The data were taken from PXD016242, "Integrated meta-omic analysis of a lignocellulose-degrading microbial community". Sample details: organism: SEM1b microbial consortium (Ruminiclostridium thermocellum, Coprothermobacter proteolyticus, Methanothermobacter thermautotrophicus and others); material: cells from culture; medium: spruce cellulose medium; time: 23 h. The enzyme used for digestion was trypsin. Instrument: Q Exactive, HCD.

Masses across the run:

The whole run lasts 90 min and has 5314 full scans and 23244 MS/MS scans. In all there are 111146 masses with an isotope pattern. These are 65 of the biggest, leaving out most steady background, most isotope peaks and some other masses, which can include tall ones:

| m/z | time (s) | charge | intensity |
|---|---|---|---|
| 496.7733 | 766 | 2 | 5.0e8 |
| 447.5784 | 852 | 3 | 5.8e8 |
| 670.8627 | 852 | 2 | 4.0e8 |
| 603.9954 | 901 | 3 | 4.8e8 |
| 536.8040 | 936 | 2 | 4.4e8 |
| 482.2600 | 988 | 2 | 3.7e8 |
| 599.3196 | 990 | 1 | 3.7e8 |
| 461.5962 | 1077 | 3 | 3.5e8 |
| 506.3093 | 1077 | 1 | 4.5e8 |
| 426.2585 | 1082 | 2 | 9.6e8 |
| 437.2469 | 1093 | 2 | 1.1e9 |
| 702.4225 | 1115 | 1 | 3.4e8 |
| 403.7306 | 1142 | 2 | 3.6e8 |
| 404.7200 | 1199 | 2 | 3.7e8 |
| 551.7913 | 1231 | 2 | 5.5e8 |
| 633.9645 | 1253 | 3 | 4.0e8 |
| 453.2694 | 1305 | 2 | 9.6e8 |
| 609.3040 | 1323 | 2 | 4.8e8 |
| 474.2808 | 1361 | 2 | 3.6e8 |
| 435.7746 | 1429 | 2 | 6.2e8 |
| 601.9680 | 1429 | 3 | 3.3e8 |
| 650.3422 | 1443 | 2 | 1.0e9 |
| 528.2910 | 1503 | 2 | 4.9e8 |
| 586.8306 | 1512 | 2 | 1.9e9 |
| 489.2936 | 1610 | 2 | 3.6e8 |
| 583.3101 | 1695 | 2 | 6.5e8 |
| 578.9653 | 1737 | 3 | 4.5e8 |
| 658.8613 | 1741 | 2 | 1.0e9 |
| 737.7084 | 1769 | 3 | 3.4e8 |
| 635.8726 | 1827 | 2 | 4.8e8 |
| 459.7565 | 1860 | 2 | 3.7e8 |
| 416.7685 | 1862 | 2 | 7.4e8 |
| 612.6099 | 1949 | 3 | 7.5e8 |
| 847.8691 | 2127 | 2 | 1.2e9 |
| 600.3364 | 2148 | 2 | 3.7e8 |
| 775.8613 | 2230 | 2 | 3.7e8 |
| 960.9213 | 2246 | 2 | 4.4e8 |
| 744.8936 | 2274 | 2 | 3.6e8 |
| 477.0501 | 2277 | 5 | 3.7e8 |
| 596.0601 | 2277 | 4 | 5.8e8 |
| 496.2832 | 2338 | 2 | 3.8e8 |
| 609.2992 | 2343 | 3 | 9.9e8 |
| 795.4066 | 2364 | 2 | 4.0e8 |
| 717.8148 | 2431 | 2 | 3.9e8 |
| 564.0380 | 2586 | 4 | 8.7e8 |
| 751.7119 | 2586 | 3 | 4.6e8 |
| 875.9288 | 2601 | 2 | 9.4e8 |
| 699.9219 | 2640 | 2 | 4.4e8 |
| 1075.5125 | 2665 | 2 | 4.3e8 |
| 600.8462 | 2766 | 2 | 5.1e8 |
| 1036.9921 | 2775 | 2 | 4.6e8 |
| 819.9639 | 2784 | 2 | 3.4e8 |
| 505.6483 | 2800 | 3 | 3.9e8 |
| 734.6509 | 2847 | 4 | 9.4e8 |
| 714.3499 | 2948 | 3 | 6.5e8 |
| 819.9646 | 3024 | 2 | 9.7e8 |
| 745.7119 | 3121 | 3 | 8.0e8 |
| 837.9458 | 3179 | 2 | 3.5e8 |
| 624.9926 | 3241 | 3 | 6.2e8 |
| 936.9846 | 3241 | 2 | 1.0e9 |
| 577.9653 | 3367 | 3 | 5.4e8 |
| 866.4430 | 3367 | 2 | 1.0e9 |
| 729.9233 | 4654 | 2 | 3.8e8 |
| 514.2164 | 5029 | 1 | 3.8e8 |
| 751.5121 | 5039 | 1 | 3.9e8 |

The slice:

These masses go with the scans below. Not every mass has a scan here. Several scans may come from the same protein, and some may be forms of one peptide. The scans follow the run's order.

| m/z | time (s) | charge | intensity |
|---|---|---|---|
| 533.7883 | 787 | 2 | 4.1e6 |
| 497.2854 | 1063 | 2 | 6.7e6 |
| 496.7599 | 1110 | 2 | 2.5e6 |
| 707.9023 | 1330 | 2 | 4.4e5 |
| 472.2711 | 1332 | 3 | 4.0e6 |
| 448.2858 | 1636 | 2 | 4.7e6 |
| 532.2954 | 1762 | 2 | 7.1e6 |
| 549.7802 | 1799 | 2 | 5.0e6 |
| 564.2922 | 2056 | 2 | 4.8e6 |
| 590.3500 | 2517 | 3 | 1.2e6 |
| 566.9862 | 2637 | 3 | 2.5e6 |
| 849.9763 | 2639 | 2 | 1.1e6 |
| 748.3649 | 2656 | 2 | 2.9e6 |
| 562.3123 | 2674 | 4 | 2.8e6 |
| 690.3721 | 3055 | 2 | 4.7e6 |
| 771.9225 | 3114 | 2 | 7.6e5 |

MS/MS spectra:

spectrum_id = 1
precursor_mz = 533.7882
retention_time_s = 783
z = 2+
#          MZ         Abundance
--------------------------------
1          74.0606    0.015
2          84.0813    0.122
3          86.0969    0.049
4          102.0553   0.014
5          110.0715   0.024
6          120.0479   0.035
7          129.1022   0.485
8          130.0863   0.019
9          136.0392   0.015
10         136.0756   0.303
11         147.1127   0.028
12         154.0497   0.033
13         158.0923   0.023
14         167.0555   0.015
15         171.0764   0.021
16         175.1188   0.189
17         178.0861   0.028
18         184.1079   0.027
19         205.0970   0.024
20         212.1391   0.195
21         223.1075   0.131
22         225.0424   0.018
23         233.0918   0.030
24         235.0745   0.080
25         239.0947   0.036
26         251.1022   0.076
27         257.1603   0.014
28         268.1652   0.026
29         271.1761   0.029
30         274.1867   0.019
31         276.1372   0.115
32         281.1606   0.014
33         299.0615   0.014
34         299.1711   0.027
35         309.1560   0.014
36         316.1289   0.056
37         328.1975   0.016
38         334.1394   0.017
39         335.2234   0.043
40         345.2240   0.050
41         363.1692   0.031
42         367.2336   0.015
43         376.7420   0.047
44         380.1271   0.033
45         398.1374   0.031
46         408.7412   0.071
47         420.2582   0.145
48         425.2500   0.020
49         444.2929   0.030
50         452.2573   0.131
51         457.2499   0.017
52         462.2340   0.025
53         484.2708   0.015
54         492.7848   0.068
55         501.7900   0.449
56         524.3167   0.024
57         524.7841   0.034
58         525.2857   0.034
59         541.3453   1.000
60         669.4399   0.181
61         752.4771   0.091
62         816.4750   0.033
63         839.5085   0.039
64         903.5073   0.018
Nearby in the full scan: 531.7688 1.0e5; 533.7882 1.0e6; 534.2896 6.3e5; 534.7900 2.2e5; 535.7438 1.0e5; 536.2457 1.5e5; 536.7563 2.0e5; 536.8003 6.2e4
Peak annotations:
mz,ion
84.0813,Imm-K-NH3
136.0756,Imm-Y
158.0923,y1-NH3
175.1188,y1
223.1075,a2
233.0918,b2-H2O
235.0745,internal-SM(ox)
251.1022,b2
257.1603,y2-NH3
268.1652,internal-PVA
271.1761,y5²⁺
274.1867,y2
276.1372,internal-M(ox)K
328.1975,y3-NH3
334.1394,b3-CH4SO
335.2234,y6²⁺
345.2240,y3
363.1692,internal-SM(ox)K
367.2336,internal-PVAV
376.7420,y7-CH4SO²⁺
380.1271,b3-H2O
398.1374,b3
408.7412,y7²⁺
420.2582,y8-CH4SO²⁺
444.2929,y4
452.2573,y8²⁺
462.2340,b4-CH4SO
501.7900,precursor-CH4SO²⁺
524.3167,y5-NH3
524.7841,precursor-H2O²⁺
525.2857,precursor-H2O²⁺ M+1
541.3453,y5
669.4399,y6
752.4771,y7-CH4SO
816.4750,y7
839.5085,y8-CH4SO
903.5073,y8
Putative IDs:
- YSM(ox)KPVAVR: 99%
Protein: Phosphoglycerate kinase (pgk, L7VTZ3, Thermoclostridium stercorarium)

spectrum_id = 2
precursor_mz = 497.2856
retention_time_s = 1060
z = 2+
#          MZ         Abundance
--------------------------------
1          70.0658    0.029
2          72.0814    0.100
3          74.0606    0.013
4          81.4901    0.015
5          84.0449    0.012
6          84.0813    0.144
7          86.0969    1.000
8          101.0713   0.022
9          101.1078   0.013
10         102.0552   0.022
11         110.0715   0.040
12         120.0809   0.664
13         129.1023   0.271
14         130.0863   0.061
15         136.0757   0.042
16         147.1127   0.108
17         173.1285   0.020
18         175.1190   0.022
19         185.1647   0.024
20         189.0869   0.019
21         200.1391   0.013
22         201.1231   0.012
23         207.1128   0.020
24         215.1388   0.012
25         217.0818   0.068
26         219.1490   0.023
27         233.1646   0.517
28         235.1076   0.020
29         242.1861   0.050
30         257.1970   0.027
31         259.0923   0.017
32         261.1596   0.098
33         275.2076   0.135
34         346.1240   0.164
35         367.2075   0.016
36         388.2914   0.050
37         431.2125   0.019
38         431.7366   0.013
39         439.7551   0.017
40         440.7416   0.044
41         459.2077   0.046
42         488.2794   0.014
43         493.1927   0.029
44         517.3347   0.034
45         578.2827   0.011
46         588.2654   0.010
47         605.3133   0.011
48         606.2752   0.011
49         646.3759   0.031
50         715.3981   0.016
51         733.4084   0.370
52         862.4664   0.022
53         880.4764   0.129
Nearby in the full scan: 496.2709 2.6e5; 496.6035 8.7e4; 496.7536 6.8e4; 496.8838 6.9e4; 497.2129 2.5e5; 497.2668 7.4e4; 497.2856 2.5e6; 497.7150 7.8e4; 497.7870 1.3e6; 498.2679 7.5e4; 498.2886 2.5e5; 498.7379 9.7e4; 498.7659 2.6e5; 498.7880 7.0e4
Peak annotations:
mz,ion
84.0449,Imm-E-H2O
84.0813,Imm-K-NH3
86.0969,Imm-L/I
101.1078,Imm-K
102.0552,Imm-E
120.0809,Imm-F
129.1023,y1-H2O
130.0863,y1-NH3
147.1127,y1
189.0869,internal-SE-CO
207.1128,internal-FS-CO
217.0818,internal-SE
233.1646,a2
235.1076,internal-FS
242.1861,internal-IK
257.1970,y2-H2O
259.0923,internal-EE
261.1596,b2
275.2076,y2
346.1240,internal-SEE
367.2075,y6²⁺
388.2914,y3
431.7366,y7-H2O²⁺
440.7416,y7²⁺
459.2077,internal-SEEI
488.2794,precursor-H2O²⁺
493.1927,internal-FSEE
517.3347,y4
578.2827,a5
588.2654,b5-H2O
606.2752,b5
646.3759,y5
715.3981,y6-H2O
733.4084,y6
862.4664,y7-H2O
880.4764,y7
Putative IDs:
- LFSEEIKK: 99%
Protein: Phosphoglycerate kinase (pgk, L7VTZ3, Thermoclostridium stercorarium)

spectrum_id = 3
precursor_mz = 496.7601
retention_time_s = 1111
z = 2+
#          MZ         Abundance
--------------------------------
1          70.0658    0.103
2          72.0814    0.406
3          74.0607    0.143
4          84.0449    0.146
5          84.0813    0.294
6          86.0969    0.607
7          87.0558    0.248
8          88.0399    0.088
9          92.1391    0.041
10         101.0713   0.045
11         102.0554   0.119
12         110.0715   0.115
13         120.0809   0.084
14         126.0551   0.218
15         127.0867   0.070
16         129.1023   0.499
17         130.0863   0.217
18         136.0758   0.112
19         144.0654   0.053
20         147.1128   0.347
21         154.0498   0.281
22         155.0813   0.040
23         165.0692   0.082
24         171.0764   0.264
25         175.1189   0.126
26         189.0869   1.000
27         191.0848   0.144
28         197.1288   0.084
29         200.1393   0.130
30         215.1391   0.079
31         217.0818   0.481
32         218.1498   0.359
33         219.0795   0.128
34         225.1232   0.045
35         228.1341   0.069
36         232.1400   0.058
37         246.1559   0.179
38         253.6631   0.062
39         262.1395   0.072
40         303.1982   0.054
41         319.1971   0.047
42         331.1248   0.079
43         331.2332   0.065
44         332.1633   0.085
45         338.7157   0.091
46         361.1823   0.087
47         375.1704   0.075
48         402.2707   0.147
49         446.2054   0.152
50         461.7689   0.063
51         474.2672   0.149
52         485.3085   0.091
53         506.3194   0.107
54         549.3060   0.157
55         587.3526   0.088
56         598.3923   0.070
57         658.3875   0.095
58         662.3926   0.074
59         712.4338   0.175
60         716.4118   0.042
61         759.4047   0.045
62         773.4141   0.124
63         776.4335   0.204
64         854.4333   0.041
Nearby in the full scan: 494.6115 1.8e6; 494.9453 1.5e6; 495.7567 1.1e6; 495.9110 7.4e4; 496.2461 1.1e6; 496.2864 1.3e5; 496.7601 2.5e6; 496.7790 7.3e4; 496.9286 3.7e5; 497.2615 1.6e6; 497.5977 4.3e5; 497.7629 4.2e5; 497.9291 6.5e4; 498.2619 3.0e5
Peak annotations:
mz,ion
84.0449,Imm-E-H2O
84.0813,Imm-K-NH3
86.0969,Imm-L/I
87.0558,Imm-N
102.0554,Imm-E
129.1023,y1-H2O
130.0863,y1-NH3
147.1128,y1
189.0869,a2
200.1393,y2-H2O
217.0818,b2
218.1498,y2
331.1248,b3
331.2332,y3
332.1633,internal-LM(ox)A
375.1704,internal-NLM(ox)
402.2707,y4
446.2054,internal-NLM(ox)A
485.3085,y5-CH4SO
549.3060,y5
598.3923,y6-CH4SO
662.3926,y6
712.4338,y7-CH4SO
759.4047,y7-NH3
776.4335,y7
Putative IDs:
- SENLM(ox)AIAK: 99%
Protein: Extracellular solute-binding protein family 1 (Cthe_1957, A3DGU6, Acetivibrio thermocellus)

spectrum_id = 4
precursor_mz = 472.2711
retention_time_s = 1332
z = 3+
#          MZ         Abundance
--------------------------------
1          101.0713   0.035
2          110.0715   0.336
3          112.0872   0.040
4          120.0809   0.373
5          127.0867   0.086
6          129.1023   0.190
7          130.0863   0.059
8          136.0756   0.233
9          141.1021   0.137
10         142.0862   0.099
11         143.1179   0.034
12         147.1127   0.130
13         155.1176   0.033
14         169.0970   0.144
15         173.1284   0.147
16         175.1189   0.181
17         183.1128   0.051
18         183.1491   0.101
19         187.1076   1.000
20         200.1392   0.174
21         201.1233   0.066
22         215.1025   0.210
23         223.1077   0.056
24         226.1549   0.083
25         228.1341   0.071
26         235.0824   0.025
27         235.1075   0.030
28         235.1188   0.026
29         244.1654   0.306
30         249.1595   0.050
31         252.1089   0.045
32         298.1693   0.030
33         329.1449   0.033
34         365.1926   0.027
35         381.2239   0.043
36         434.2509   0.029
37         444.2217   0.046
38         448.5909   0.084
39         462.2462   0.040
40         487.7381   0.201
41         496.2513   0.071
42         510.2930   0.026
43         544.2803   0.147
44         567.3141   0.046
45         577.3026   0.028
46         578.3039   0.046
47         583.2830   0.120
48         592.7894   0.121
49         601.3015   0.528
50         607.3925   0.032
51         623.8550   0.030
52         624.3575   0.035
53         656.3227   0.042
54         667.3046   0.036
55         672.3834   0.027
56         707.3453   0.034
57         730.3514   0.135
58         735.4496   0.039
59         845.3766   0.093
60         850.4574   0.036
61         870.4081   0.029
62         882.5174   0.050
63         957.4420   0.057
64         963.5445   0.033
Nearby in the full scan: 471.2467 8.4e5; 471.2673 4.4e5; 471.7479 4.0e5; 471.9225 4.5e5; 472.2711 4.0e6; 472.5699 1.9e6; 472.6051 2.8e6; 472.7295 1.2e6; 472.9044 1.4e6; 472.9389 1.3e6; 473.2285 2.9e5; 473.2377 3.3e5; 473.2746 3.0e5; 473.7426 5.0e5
Peak annotations:
mz,ion
101.0713,Imm-Q
110.0715,Imm-H
120.0809,Imm-F
129.1023,y1-H2O
130.0863,y1-NH3
141.1021,a2
147.1127,y1
169.0970,b2
226.1549,y2-H2O
244.1654,y2
365.1926,internal-INH
381.2239,y3
448.5909,y11³⁺
462.2462,internal-PINH
510.2930,y8²⁺
567.3141,y9²⁺
607.3925,y5
623.8550,y10²⁺
624.3575,y10²⁺ M+1
672.3834,y11²⁺
735.4496,y6
882.5174,y7
Putative IDs:
- APINHFQLIHPK: 99%
Protein: Extracellular solute-binding protein family 1 (Cthe_1957, A3DGU6, Acetivibrio thermocellus)

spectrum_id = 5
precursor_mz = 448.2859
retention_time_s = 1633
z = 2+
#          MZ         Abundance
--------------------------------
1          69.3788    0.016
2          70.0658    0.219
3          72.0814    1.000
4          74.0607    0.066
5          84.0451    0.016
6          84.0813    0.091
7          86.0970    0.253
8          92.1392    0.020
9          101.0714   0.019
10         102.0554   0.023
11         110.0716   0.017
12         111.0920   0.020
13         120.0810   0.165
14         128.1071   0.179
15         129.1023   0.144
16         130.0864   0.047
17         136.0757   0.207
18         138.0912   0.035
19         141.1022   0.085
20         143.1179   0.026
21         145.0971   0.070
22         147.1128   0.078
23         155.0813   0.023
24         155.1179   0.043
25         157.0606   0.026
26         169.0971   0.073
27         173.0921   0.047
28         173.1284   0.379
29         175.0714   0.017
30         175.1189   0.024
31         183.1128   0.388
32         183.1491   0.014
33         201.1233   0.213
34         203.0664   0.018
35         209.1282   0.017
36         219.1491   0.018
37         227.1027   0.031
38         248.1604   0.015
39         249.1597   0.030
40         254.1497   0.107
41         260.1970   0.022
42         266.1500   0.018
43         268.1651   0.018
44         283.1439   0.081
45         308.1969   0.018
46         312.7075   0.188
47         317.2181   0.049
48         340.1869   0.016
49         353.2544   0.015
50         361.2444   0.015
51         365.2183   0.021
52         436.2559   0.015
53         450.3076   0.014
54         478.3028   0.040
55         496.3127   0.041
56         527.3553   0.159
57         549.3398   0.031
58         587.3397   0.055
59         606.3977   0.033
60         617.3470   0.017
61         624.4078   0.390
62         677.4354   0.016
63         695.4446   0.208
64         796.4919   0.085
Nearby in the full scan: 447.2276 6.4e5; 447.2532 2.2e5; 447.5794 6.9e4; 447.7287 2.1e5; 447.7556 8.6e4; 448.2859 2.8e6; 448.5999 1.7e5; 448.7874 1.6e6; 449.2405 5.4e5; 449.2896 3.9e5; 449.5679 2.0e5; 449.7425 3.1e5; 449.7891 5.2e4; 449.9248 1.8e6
Peak annotations:
mz,ion
70.0658,Imm-P
72.0814,Imm-V
74.0607,Imm-T
84.0813,Imm-K-NH3
86.0970,Imm-L/I
129.1023,y1-H2O
130.0864,y1-NH3
141.1022,internal-AP-CO
145.0971,internal-TA-CO
147.1128,y1
155.0813,internal-TA-H2O
169.0971,internal-AP
173.0921,internal-TA
173.1284,a2
183.1128,b2-H2O
201.1233,b2
254.1497,b3-H2O
260.1970,y2
266.1500,internal-APP
268.1651,internal-PLG
308.1969,internal-PPL
312.7075,y6²⁺
317.2181,y3
365.2183,internal-PPLG
478.3028,internal-PPLGL
527.3553,y5
624.4078,y6
695.4446,y7
796.4919,y8
Putative IDs:
- VTAPPLGLK: 99%
Protein: Extracellular solute-binding protein family 1 (Cthe_1957, A3DGU6, Acetivibrio thermocellus)

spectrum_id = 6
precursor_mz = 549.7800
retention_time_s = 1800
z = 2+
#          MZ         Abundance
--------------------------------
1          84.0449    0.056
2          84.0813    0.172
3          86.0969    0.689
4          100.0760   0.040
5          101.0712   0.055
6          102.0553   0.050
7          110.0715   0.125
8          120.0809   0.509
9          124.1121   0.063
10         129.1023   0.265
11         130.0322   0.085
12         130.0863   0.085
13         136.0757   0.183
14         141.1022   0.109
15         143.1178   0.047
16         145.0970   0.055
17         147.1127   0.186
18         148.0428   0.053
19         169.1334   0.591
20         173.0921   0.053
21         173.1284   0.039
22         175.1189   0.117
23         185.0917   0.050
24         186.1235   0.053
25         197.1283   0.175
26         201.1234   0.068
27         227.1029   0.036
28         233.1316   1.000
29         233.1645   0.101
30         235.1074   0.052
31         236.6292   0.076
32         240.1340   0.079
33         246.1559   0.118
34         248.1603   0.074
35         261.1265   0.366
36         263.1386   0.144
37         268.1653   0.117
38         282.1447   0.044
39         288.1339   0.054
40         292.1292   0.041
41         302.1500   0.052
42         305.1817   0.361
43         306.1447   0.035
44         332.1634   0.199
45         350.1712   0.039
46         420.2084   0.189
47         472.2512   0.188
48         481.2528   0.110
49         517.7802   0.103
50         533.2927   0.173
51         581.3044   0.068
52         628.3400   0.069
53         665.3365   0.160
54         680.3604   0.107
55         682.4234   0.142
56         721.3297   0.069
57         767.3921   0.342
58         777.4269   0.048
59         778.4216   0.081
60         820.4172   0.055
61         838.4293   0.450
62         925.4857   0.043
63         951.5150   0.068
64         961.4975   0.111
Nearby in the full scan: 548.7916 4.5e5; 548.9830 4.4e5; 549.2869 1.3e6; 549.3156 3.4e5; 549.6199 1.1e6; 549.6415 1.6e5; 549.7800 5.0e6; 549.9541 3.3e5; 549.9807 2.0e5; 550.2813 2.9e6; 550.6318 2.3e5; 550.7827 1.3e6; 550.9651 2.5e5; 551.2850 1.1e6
Peak annotations: no ion series assigned
Putative IDs: no reliable match

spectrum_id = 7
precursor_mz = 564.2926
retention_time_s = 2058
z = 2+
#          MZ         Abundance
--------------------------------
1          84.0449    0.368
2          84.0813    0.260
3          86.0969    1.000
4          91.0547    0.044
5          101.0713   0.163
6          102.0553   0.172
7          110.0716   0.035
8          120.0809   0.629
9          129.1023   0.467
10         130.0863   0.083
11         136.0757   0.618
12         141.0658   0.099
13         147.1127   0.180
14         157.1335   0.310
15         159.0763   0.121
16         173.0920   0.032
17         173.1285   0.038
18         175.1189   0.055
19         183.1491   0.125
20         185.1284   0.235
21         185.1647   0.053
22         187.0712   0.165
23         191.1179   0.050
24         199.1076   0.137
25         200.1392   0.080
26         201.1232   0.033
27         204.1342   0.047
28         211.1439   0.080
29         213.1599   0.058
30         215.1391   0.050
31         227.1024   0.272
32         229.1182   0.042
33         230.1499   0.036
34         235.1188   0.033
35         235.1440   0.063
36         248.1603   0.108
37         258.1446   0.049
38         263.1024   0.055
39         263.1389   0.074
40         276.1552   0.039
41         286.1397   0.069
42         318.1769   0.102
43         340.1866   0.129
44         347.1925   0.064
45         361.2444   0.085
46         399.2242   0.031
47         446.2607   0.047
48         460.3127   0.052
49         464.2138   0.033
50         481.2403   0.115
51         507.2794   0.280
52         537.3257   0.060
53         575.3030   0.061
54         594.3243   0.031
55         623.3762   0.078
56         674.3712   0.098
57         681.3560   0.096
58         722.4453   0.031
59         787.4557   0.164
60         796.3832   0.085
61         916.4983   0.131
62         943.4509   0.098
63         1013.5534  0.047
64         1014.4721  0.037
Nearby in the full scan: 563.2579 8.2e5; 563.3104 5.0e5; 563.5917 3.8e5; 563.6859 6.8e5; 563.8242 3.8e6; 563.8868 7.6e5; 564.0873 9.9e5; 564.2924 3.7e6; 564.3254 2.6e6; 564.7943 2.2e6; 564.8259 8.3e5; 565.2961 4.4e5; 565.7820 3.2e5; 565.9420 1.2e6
Peak annotations:
mz,ion
84.0813,Imm-K-NH3
86.0969,Imm-L/I
120.0809,Imm-F
129.1023,y1-H2O
130.0863,y1-NH3
136.0757,Imm-Y
147.1127,y1
157.1335,a2
173.1285,internal-SI-CO
185.1284,b2
201.1232,internal-SI
204.1342,y2
263.1024,internal-FD
318.1769,y3
464.2138,y4-NH3
481.2403,y4
594.3243,y5
681.3560,y6
796.3832,y7
943.4509,y8
Putative IDs:
- IAFDSIYNGK: 99%
Protein: SAF domain protein (TEPIRE1_0697, F4LW53, Tepidanaerobacter acetatoxydans)

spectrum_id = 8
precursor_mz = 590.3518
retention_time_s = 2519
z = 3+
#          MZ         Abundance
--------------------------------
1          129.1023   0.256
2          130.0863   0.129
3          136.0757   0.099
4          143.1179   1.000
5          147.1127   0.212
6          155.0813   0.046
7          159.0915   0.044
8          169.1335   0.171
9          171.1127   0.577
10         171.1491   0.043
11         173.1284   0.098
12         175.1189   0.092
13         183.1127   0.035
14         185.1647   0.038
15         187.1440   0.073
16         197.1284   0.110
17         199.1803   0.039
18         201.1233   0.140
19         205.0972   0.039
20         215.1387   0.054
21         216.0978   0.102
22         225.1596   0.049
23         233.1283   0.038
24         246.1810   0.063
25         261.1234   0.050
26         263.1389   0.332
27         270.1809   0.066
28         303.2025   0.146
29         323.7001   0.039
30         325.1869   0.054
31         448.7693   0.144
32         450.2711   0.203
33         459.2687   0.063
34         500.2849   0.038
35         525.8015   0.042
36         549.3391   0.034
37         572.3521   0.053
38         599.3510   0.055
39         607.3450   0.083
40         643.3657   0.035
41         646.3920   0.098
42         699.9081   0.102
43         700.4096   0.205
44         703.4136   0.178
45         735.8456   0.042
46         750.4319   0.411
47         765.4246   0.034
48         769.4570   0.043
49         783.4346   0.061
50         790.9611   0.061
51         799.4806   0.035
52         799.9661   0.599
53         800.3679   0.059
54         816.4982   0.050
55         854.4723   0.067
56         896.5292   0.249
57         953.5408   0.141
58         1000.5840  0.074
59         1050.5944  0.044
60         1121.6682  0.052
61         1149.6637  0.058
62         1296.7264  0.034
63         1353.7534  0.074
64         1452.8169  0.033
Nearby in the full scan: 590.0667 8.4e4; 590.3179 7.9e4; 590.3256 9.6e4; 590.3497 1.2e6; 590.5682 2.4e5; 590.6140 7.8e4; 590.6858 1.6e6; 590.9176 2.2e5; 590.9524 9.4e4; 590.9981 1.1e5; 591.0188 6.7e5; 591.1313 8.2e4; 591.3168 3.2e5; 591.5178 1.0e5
Peak annotations:
mz,ion
129.1023,y1-H2O
130.0863,y1-NH3
143.1179,a2
147.1127,y1
155.0813,internal-GP
169.1335,internal-PV-CO
171.1127,b2
173.1284,internal-IS-CO
183.1127,internal-IS-H2O
197.1284,internal-PV
201.1233,internal-IS
205.0972,internal-FG
246.1810,y2
303.2025,y3
323.7001,y6²⁺
450.2711,y4
500.2849,internal-PVFGV
549.3391,y5
643.3657,y12²⁺
646.3920,y6
699.9081,y13²⁺
703.4136,y7
769.4570,b7
790.9611,y15-H2O²⁺
799.9661,y15²⁺
816.4982,y8
953.5408,b9
1000.5840,y10
Putative IDs:
- AVISLREPSLGPVFGVK: 55%
- AIVSLREPSLGPVFGVK: 20%
- none of these: 25%
The order of two neighbouring residues is in doubt.

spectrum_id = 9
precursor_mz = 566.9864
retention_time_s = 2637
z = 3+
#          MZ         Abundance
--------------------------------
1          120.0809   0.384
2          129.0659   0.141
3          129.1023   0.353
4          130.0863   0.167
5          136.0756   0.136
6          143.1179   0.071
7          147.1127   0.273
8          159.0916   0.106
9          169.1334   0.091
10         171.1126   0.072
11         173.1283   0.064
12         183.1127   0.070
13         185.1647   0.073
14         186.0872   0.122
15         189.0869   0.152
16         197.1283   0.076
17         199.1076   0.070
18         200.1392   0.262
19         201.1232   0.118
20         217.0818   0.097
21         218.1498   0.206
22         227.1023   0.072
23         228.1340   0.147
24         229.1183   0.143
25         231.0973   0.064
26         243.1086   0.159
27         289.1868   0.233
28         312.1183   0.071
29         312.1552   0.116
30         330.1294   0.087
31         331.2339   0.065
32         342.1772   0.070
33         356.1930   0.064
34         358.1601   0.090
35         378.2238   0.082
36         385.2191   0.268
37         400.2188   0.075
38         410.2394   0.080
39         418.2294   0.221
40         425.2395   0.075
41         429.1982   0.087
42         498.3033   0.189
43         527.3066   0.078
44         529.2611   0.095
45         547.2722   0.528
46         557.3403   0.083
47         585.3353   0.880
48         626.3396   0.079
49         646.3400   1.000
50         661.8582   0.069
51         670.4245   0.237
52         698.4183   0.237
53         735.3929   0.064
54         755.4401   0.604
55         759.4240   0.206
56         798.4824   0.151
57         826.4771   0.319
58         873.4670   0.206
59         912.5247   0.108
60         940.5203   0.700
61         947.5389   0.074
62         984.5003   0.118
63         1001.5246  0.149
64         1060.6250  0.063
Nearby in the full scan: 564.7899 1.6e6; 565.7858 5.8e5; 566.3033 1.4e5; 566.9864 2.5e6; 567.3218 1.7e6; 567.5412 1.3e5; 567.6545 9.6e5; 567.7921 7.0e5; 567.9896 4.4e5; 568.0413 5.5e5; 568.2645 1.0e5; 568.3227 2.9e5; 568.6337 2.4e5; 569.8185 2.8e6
Peak annotations:
mz,ion
129.0659,internal-GA
129.1023,y1-H2O
130.0863,y1-NH3
143.1179,internal-IG-CO
147.1127,y1
171.1126,internal-IG
186.0872,internal-AN
200.1392,y2-H2O
201.1232,y2-NH3
218.1498,y2
228.1340,internal-NI
229.1183,internal-LD
243.1086,internal-GAN
289.1868,y3
312.1183,internal-EEA-H2O
330.1294,internal-EEA
356.1930,internal-IGAN
358.1601,internal-VEE
378.2238,b7²⁺
385.2191,b3
400.2188,y4-H2O
418.2294,y4
429.1982,internal-VEEA
498.3033,b4
527.3066,b10²⁺
529.2611,y5-H2O
547.2722,y5
557.3403,a5
585.3353,b5
646.3400,y6
670.4245,a6
698.4183,b6
755.4401,b7
759.4240,y7
798.4824,a8
826.4771,b8
873.4670,y8
912.5247,a9
940.5203,b9
984.5003,y10-NH3
1001.5246,y10
Putative IDs:
- RLDLSIGANIVEEAAK: 99%
Protein: Extracellular solute-binding protein family 1 (Cthe_1957, A3DGU6, Acetivibrio thermocellus)

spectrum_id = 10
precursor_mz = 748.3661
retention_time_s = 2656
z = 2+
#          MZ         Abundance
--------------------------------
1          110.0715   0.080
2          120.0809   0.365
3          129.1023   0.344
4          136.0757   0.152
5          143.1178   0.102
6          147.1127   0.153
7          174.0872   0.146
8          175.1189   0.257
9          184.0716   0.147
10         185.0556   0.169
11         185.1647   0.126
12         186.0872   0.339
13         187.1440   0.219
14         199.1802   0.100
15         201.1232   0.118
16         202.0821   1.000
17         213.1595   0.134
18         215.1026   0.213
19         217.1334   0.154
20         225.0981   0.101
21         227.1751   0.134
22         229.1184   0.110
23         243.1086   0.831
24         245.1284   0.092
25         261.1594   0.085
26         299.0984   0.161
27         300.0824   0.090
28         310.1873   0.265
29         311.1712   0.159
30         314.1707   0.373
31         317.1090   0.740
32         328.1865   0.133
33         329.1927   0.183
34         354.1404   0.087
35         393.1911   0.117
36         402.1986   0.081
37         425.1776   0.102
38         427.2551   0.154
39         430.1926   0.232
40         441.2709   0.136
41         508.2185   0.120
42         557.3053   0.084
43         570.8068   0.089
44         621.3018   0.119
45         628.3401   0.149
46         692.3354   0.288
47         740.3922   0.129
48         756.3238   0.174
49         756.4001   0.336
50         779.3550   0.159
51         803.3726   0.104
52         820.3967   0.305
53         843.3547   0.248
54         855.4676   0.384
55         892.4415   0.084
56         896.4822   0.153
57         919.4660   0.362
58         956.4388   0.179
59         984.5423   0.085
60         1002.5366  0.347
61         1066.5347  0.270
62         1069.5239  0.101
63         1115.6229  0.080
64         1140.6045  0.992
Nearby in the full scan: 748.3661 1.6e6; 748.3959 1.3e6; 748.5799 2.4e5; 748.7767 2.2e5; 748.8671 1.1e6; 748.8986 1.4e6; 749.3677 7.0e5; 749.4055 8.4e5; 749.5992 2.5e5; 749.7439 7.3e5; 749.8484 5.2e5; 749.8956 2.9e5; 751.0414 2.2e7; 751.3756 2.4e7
Peak annotations:
mz,ion
120.0809,Imm-F
174.0872,a2
175.1189,y1
184.0716,b2-H2O
185.0556,b2-NH3
202.0821,b2
299.0984,b3-H2O
300.0824,b3-NH3
317.1090,b3
329.1927,y3-CH4SO
393.1911,y3
402.1986,a4
430.1926,b4
508.2185,y4
557.3053,y5-CH4SO
621.3018,y5
628.3401,y6-CH4SO
692.3354,y6
803.3726,y7-NH3
820.3967,y7
855.4676,y8-CH4SO
919.4660,y8
1002.5366,y9-CH4SO
1066.5347,y9
1115.6229,y10-CH4SO
Putative IDs:
- NSDLFVQALDM(ox)AR: 99%
Protein: Extracellular solute-binding protein family 1 (Cthe_1957, A3DGU6, Acetivibrio thermocellus)
Likely interfering peptide: ANGIPFGVSITYTR (2+), giving b2 186.0872, b3 243.1086, y6 740.3922, b8 756.4001, y8 896.4822, y10 1140.6045

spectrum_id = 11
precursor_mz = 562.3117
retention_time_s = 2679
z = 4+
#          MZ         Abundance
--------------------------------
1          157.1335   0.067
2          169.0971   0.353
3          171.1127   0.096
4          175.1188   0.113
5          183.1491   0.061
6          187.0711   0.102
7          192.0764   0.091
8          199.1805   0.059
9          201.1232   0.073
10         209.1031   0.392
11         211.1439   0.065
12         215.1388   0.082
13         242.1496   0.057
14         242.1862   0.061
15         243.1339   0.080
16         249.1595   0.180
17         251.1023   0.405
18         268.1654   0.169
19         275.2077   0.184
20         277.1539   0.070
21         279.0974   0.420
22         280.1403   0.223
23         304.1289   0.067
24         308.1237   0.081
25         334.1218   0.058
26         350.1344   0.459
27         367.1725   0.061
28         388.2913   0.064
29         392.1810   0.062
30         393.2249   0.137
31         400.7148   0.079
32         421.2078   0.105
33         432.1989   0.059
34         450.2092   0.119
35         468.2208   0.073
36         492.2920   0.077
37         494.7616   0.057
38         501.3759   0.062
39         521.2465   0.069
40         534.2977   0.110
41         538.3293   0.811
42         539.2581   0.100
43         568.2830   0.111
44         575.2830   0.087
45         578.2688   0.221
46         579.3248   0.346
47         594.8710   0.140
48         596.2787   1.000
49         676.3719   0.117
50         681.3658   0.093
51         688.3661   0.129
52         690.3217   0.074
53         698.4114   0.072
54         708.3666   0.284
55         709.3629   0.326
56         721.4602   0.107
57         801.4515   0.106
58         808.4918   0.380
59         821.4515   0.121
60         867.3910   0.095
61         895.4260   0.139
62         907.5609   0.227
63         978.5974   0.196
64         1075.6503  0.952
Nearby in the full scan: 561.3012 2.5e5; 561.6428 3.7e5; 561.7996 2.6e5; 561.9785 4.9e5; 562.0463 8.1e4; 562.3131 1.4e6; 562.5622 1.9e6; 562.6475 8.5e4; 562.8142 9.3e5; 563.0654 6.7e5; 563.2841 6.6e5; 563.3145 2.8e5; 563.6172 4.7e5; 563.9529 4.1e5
Peak annotations: no ion series assigned
Putative IDs: no peptide assigned

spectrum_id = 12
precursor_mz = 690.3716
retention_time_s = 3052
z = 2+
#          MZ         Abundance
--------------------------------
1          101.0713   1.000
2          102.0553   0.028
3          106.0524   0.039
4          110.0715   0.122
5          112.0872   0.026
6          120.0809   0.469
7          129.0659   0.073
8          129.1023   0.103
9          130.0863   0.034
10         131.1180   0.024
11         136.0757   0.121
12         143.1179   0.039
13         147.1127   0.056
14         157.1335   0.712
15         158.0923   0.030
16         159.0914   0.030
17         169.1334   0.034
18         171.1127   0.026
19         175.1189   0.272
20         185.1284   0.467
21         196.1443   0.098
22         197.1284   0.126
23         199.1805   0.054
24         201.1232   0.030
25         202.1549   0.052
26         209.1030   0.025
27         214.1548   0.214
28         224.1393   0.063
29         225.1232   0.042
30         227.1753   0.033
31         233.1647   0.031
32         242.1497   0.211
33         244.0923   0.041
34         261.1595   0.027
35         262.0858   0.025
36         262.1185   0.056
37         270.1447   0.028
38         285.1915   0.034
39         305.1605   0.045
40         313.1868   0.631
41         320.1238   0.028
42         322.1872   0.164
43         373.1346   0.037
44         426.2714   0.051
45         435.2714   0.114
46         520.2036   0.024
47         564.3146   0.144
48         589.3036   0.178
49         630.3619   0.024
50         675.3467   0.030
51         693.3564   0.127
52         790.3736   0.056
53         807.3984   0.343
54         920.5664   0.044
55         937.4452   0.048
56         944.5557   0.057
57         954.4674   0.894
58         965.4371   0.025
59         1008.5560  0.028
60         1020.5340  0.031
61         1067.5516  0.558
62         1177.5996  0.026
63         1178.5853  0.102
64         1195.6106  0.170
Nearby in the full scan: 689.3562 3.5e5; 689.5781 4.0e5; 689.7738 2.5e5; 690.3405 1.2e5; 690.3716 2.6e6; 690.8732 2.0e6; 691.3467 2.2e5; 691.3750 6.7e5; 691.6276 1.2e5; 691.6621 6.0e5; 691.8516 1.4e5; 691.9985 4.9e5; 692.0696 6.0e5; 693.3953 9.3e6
Peak annotations:
mz,ion
101.0713,Imm-Q
102.0553,Imm-E
112.0872,Imm-R-NH3
120.0809,Imm-F
157.1335,a2
158.0923,y1-NH3
175.1189,y1
185.1284,b2
214.1548,internal-LQ-CO
233.1647,internal-IF-CO
242.1497,internal-LQ
244.0923,internal-NE
261.1595,internal-IF
262.1185,internal-FN
285.1915,a3
305.1605,y2-NH3
313.1868,b3
322.1872,y2
373.1346,internal-NEE
426.2714,b4
435.2714,y3
520.2036,internal-FNEE
564.3146,y4
589.3036,y9-H2O²⁺
675.3467,y5-H2O
693.3564,y5
790.3736,y6-NH3
807.3984,y6
937.4452,y7-NH3
954.4674,y7
1067.5516,y8
1177.5996,y9-H2O
1178.5853,y9-NH3
1195.6106,y9
Putative IDs:
- ALQIFNEEIFR: 99%
Protein: Extracellular solute-binding protein family 1 (Cthe_1957, A3DGU6, Acetivibrio thermocellus)

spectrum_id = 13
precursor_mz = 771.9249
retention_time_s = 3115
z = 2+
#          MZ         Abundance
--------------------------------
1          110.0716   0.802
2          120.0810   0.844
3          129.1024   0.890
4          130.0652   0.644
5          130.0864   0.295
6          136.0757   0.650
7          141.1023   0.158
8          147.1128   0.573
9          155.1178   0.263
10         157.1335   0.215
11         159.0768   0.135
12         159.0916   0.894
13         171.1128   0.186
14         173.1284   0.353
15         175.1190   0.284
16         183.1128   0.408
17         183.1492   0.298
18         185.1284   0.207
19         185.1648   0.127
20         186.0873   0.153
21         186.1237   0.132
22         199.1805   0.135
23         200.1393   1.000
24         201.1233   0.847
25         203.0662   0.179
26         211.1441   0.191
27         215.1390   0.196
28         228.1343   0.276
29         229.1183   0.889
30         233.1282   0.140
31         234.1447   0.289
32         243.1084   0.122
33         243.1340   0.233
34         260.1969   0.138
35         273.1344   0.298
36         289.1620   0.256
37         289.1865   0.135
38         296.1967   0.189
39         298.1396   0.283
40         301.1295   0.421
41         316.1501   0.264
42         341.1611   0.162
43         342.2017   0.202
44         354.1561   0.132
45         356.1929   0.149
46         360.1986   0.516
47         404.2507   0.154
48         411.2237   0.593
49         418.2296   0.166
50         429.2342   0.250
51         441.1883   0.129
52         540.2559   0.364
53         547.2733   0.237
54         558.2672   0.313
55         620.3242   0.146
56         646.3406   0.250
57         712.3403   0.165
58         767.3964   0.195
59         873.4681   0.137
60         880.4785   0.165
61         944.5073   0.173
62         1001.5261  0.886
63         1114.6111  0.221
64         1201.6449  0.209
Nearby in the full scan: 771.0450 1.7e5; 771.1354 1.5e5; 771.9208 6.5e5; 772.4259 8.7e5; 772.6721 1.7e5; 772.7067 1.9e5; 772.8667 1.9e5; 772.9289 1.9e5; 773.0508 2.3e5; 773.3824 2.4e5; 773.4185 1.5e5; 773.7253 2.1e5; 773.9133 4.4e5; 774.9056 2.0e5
Compared with scan 9, the neutral mass is about 156.10 Da lighter. Shared peaks include scan 9's y1, y3, y4, y5, y6, y8 and y10. Moved by the same mass: scan 9's b3 to 229.1183 (b2 here), b4 to 342.2017 (b3 here), b5 to 429.2342 (b4 here).
Peak annotations:
mz,ion
129.1024,y1-H2O
130.0864,y1-NH3
147.1128,y1
200.1393,y2-H2O
201.1233,a2
229.1183,b2
243.1084,internal-GAN
289.1865,y3
298.1396,internal-DLS-H2O
316.1501,internal-DLS
342.2017,b3
356.1929,internal-IGAN
411.2237,b4-H2O
418.2296,y4
429.2342,b4
547.2733,y5
646.3406,y6
767.3964,b8-NH3
873.4681,y8
880.4785,b9-NH3
944.5073,y9
1001.5261,y10
1114.6111,y11
1201.6449,y12
Putative IDs:
- LDLSIGANIVEEAAK: 99%
Protein: Extracellular solute-binding protein family 1 (Cthe_1957, A3DGU6, Acetivibrio thermocellus)

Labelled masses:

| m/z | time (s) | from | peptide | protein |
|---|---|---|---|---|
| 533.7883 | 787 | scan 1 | YSM(ox)KPVAVR | pgk |
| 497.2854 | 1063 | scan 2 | LFSEEIKK | pgk |
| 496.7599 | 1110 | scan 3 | SENLM(ox)AIAK | Extracellular solute-binding protein family 1 (A3DGU6) |
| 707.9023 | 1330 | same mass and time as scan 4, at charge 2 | APINHFQLIHPK | Extracellular solute-binding protein family 1 (A3DGU6) |
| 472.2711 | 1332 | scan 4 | APINHFQLIHPK | Extracellular solute-binding protein family 1 (A3DGU6) |
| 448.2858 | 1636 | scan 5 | VTAPPLGLK | Extracellular solute-binding protein family 1 (A3DGU6) |
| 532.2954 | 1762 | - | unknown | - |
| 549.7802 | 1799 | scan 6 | unknown | - |
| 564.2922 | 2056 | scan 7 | IAFDSIYNGK | SAF domain protein (F4LW53) |
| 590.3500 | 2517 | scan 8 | AVISLREPSLGPVFGVK (uncertain) | - |
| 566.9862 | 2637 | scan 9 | RLDLSIGANIVEEAAK | Extracellular solute-binding protein family 1 (A3DGU6) |
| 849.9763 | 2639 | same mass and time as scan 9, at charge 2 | RLDLSIGANIVEEAAK | Extracellular solute-binding protein family 1 (A3DGU6) |
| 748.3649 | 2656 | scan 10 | NSDLFVQALDM(ox)AR | Extracellular solute-binding protein family 1 (A3DGU6) |
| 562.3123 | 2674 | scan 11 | unknown | - |
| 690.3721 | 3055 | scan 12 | ALQIFNEEIFR | Extracellular solute-binding protein family 1 (A3DGU6) |
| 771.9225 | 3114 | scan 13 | LDLSIGANIVEEAAK | Extracellular solute-binding protein family 1 (A3DGU6) |

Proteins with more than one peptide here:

- Scans 1 and 2: 2 peptides of Phosphoglycerate kinase (pgk, L7VTZ3, Thermoclostridium stercorarium). These scans cover residues 75-83 and 306-313 of its 400 residues.
- Scans 3, 4, 5, 9, 10, 12 and 13: 7 peptides of Extracellular solute-binding protein family 1 (Cthe_1957, A3DGU6, Acetivibrio thermocellus). These scans cover residues 64-75, 192-200, 236-248, 252-267, 302-310 and 398-408 of its 446 residues.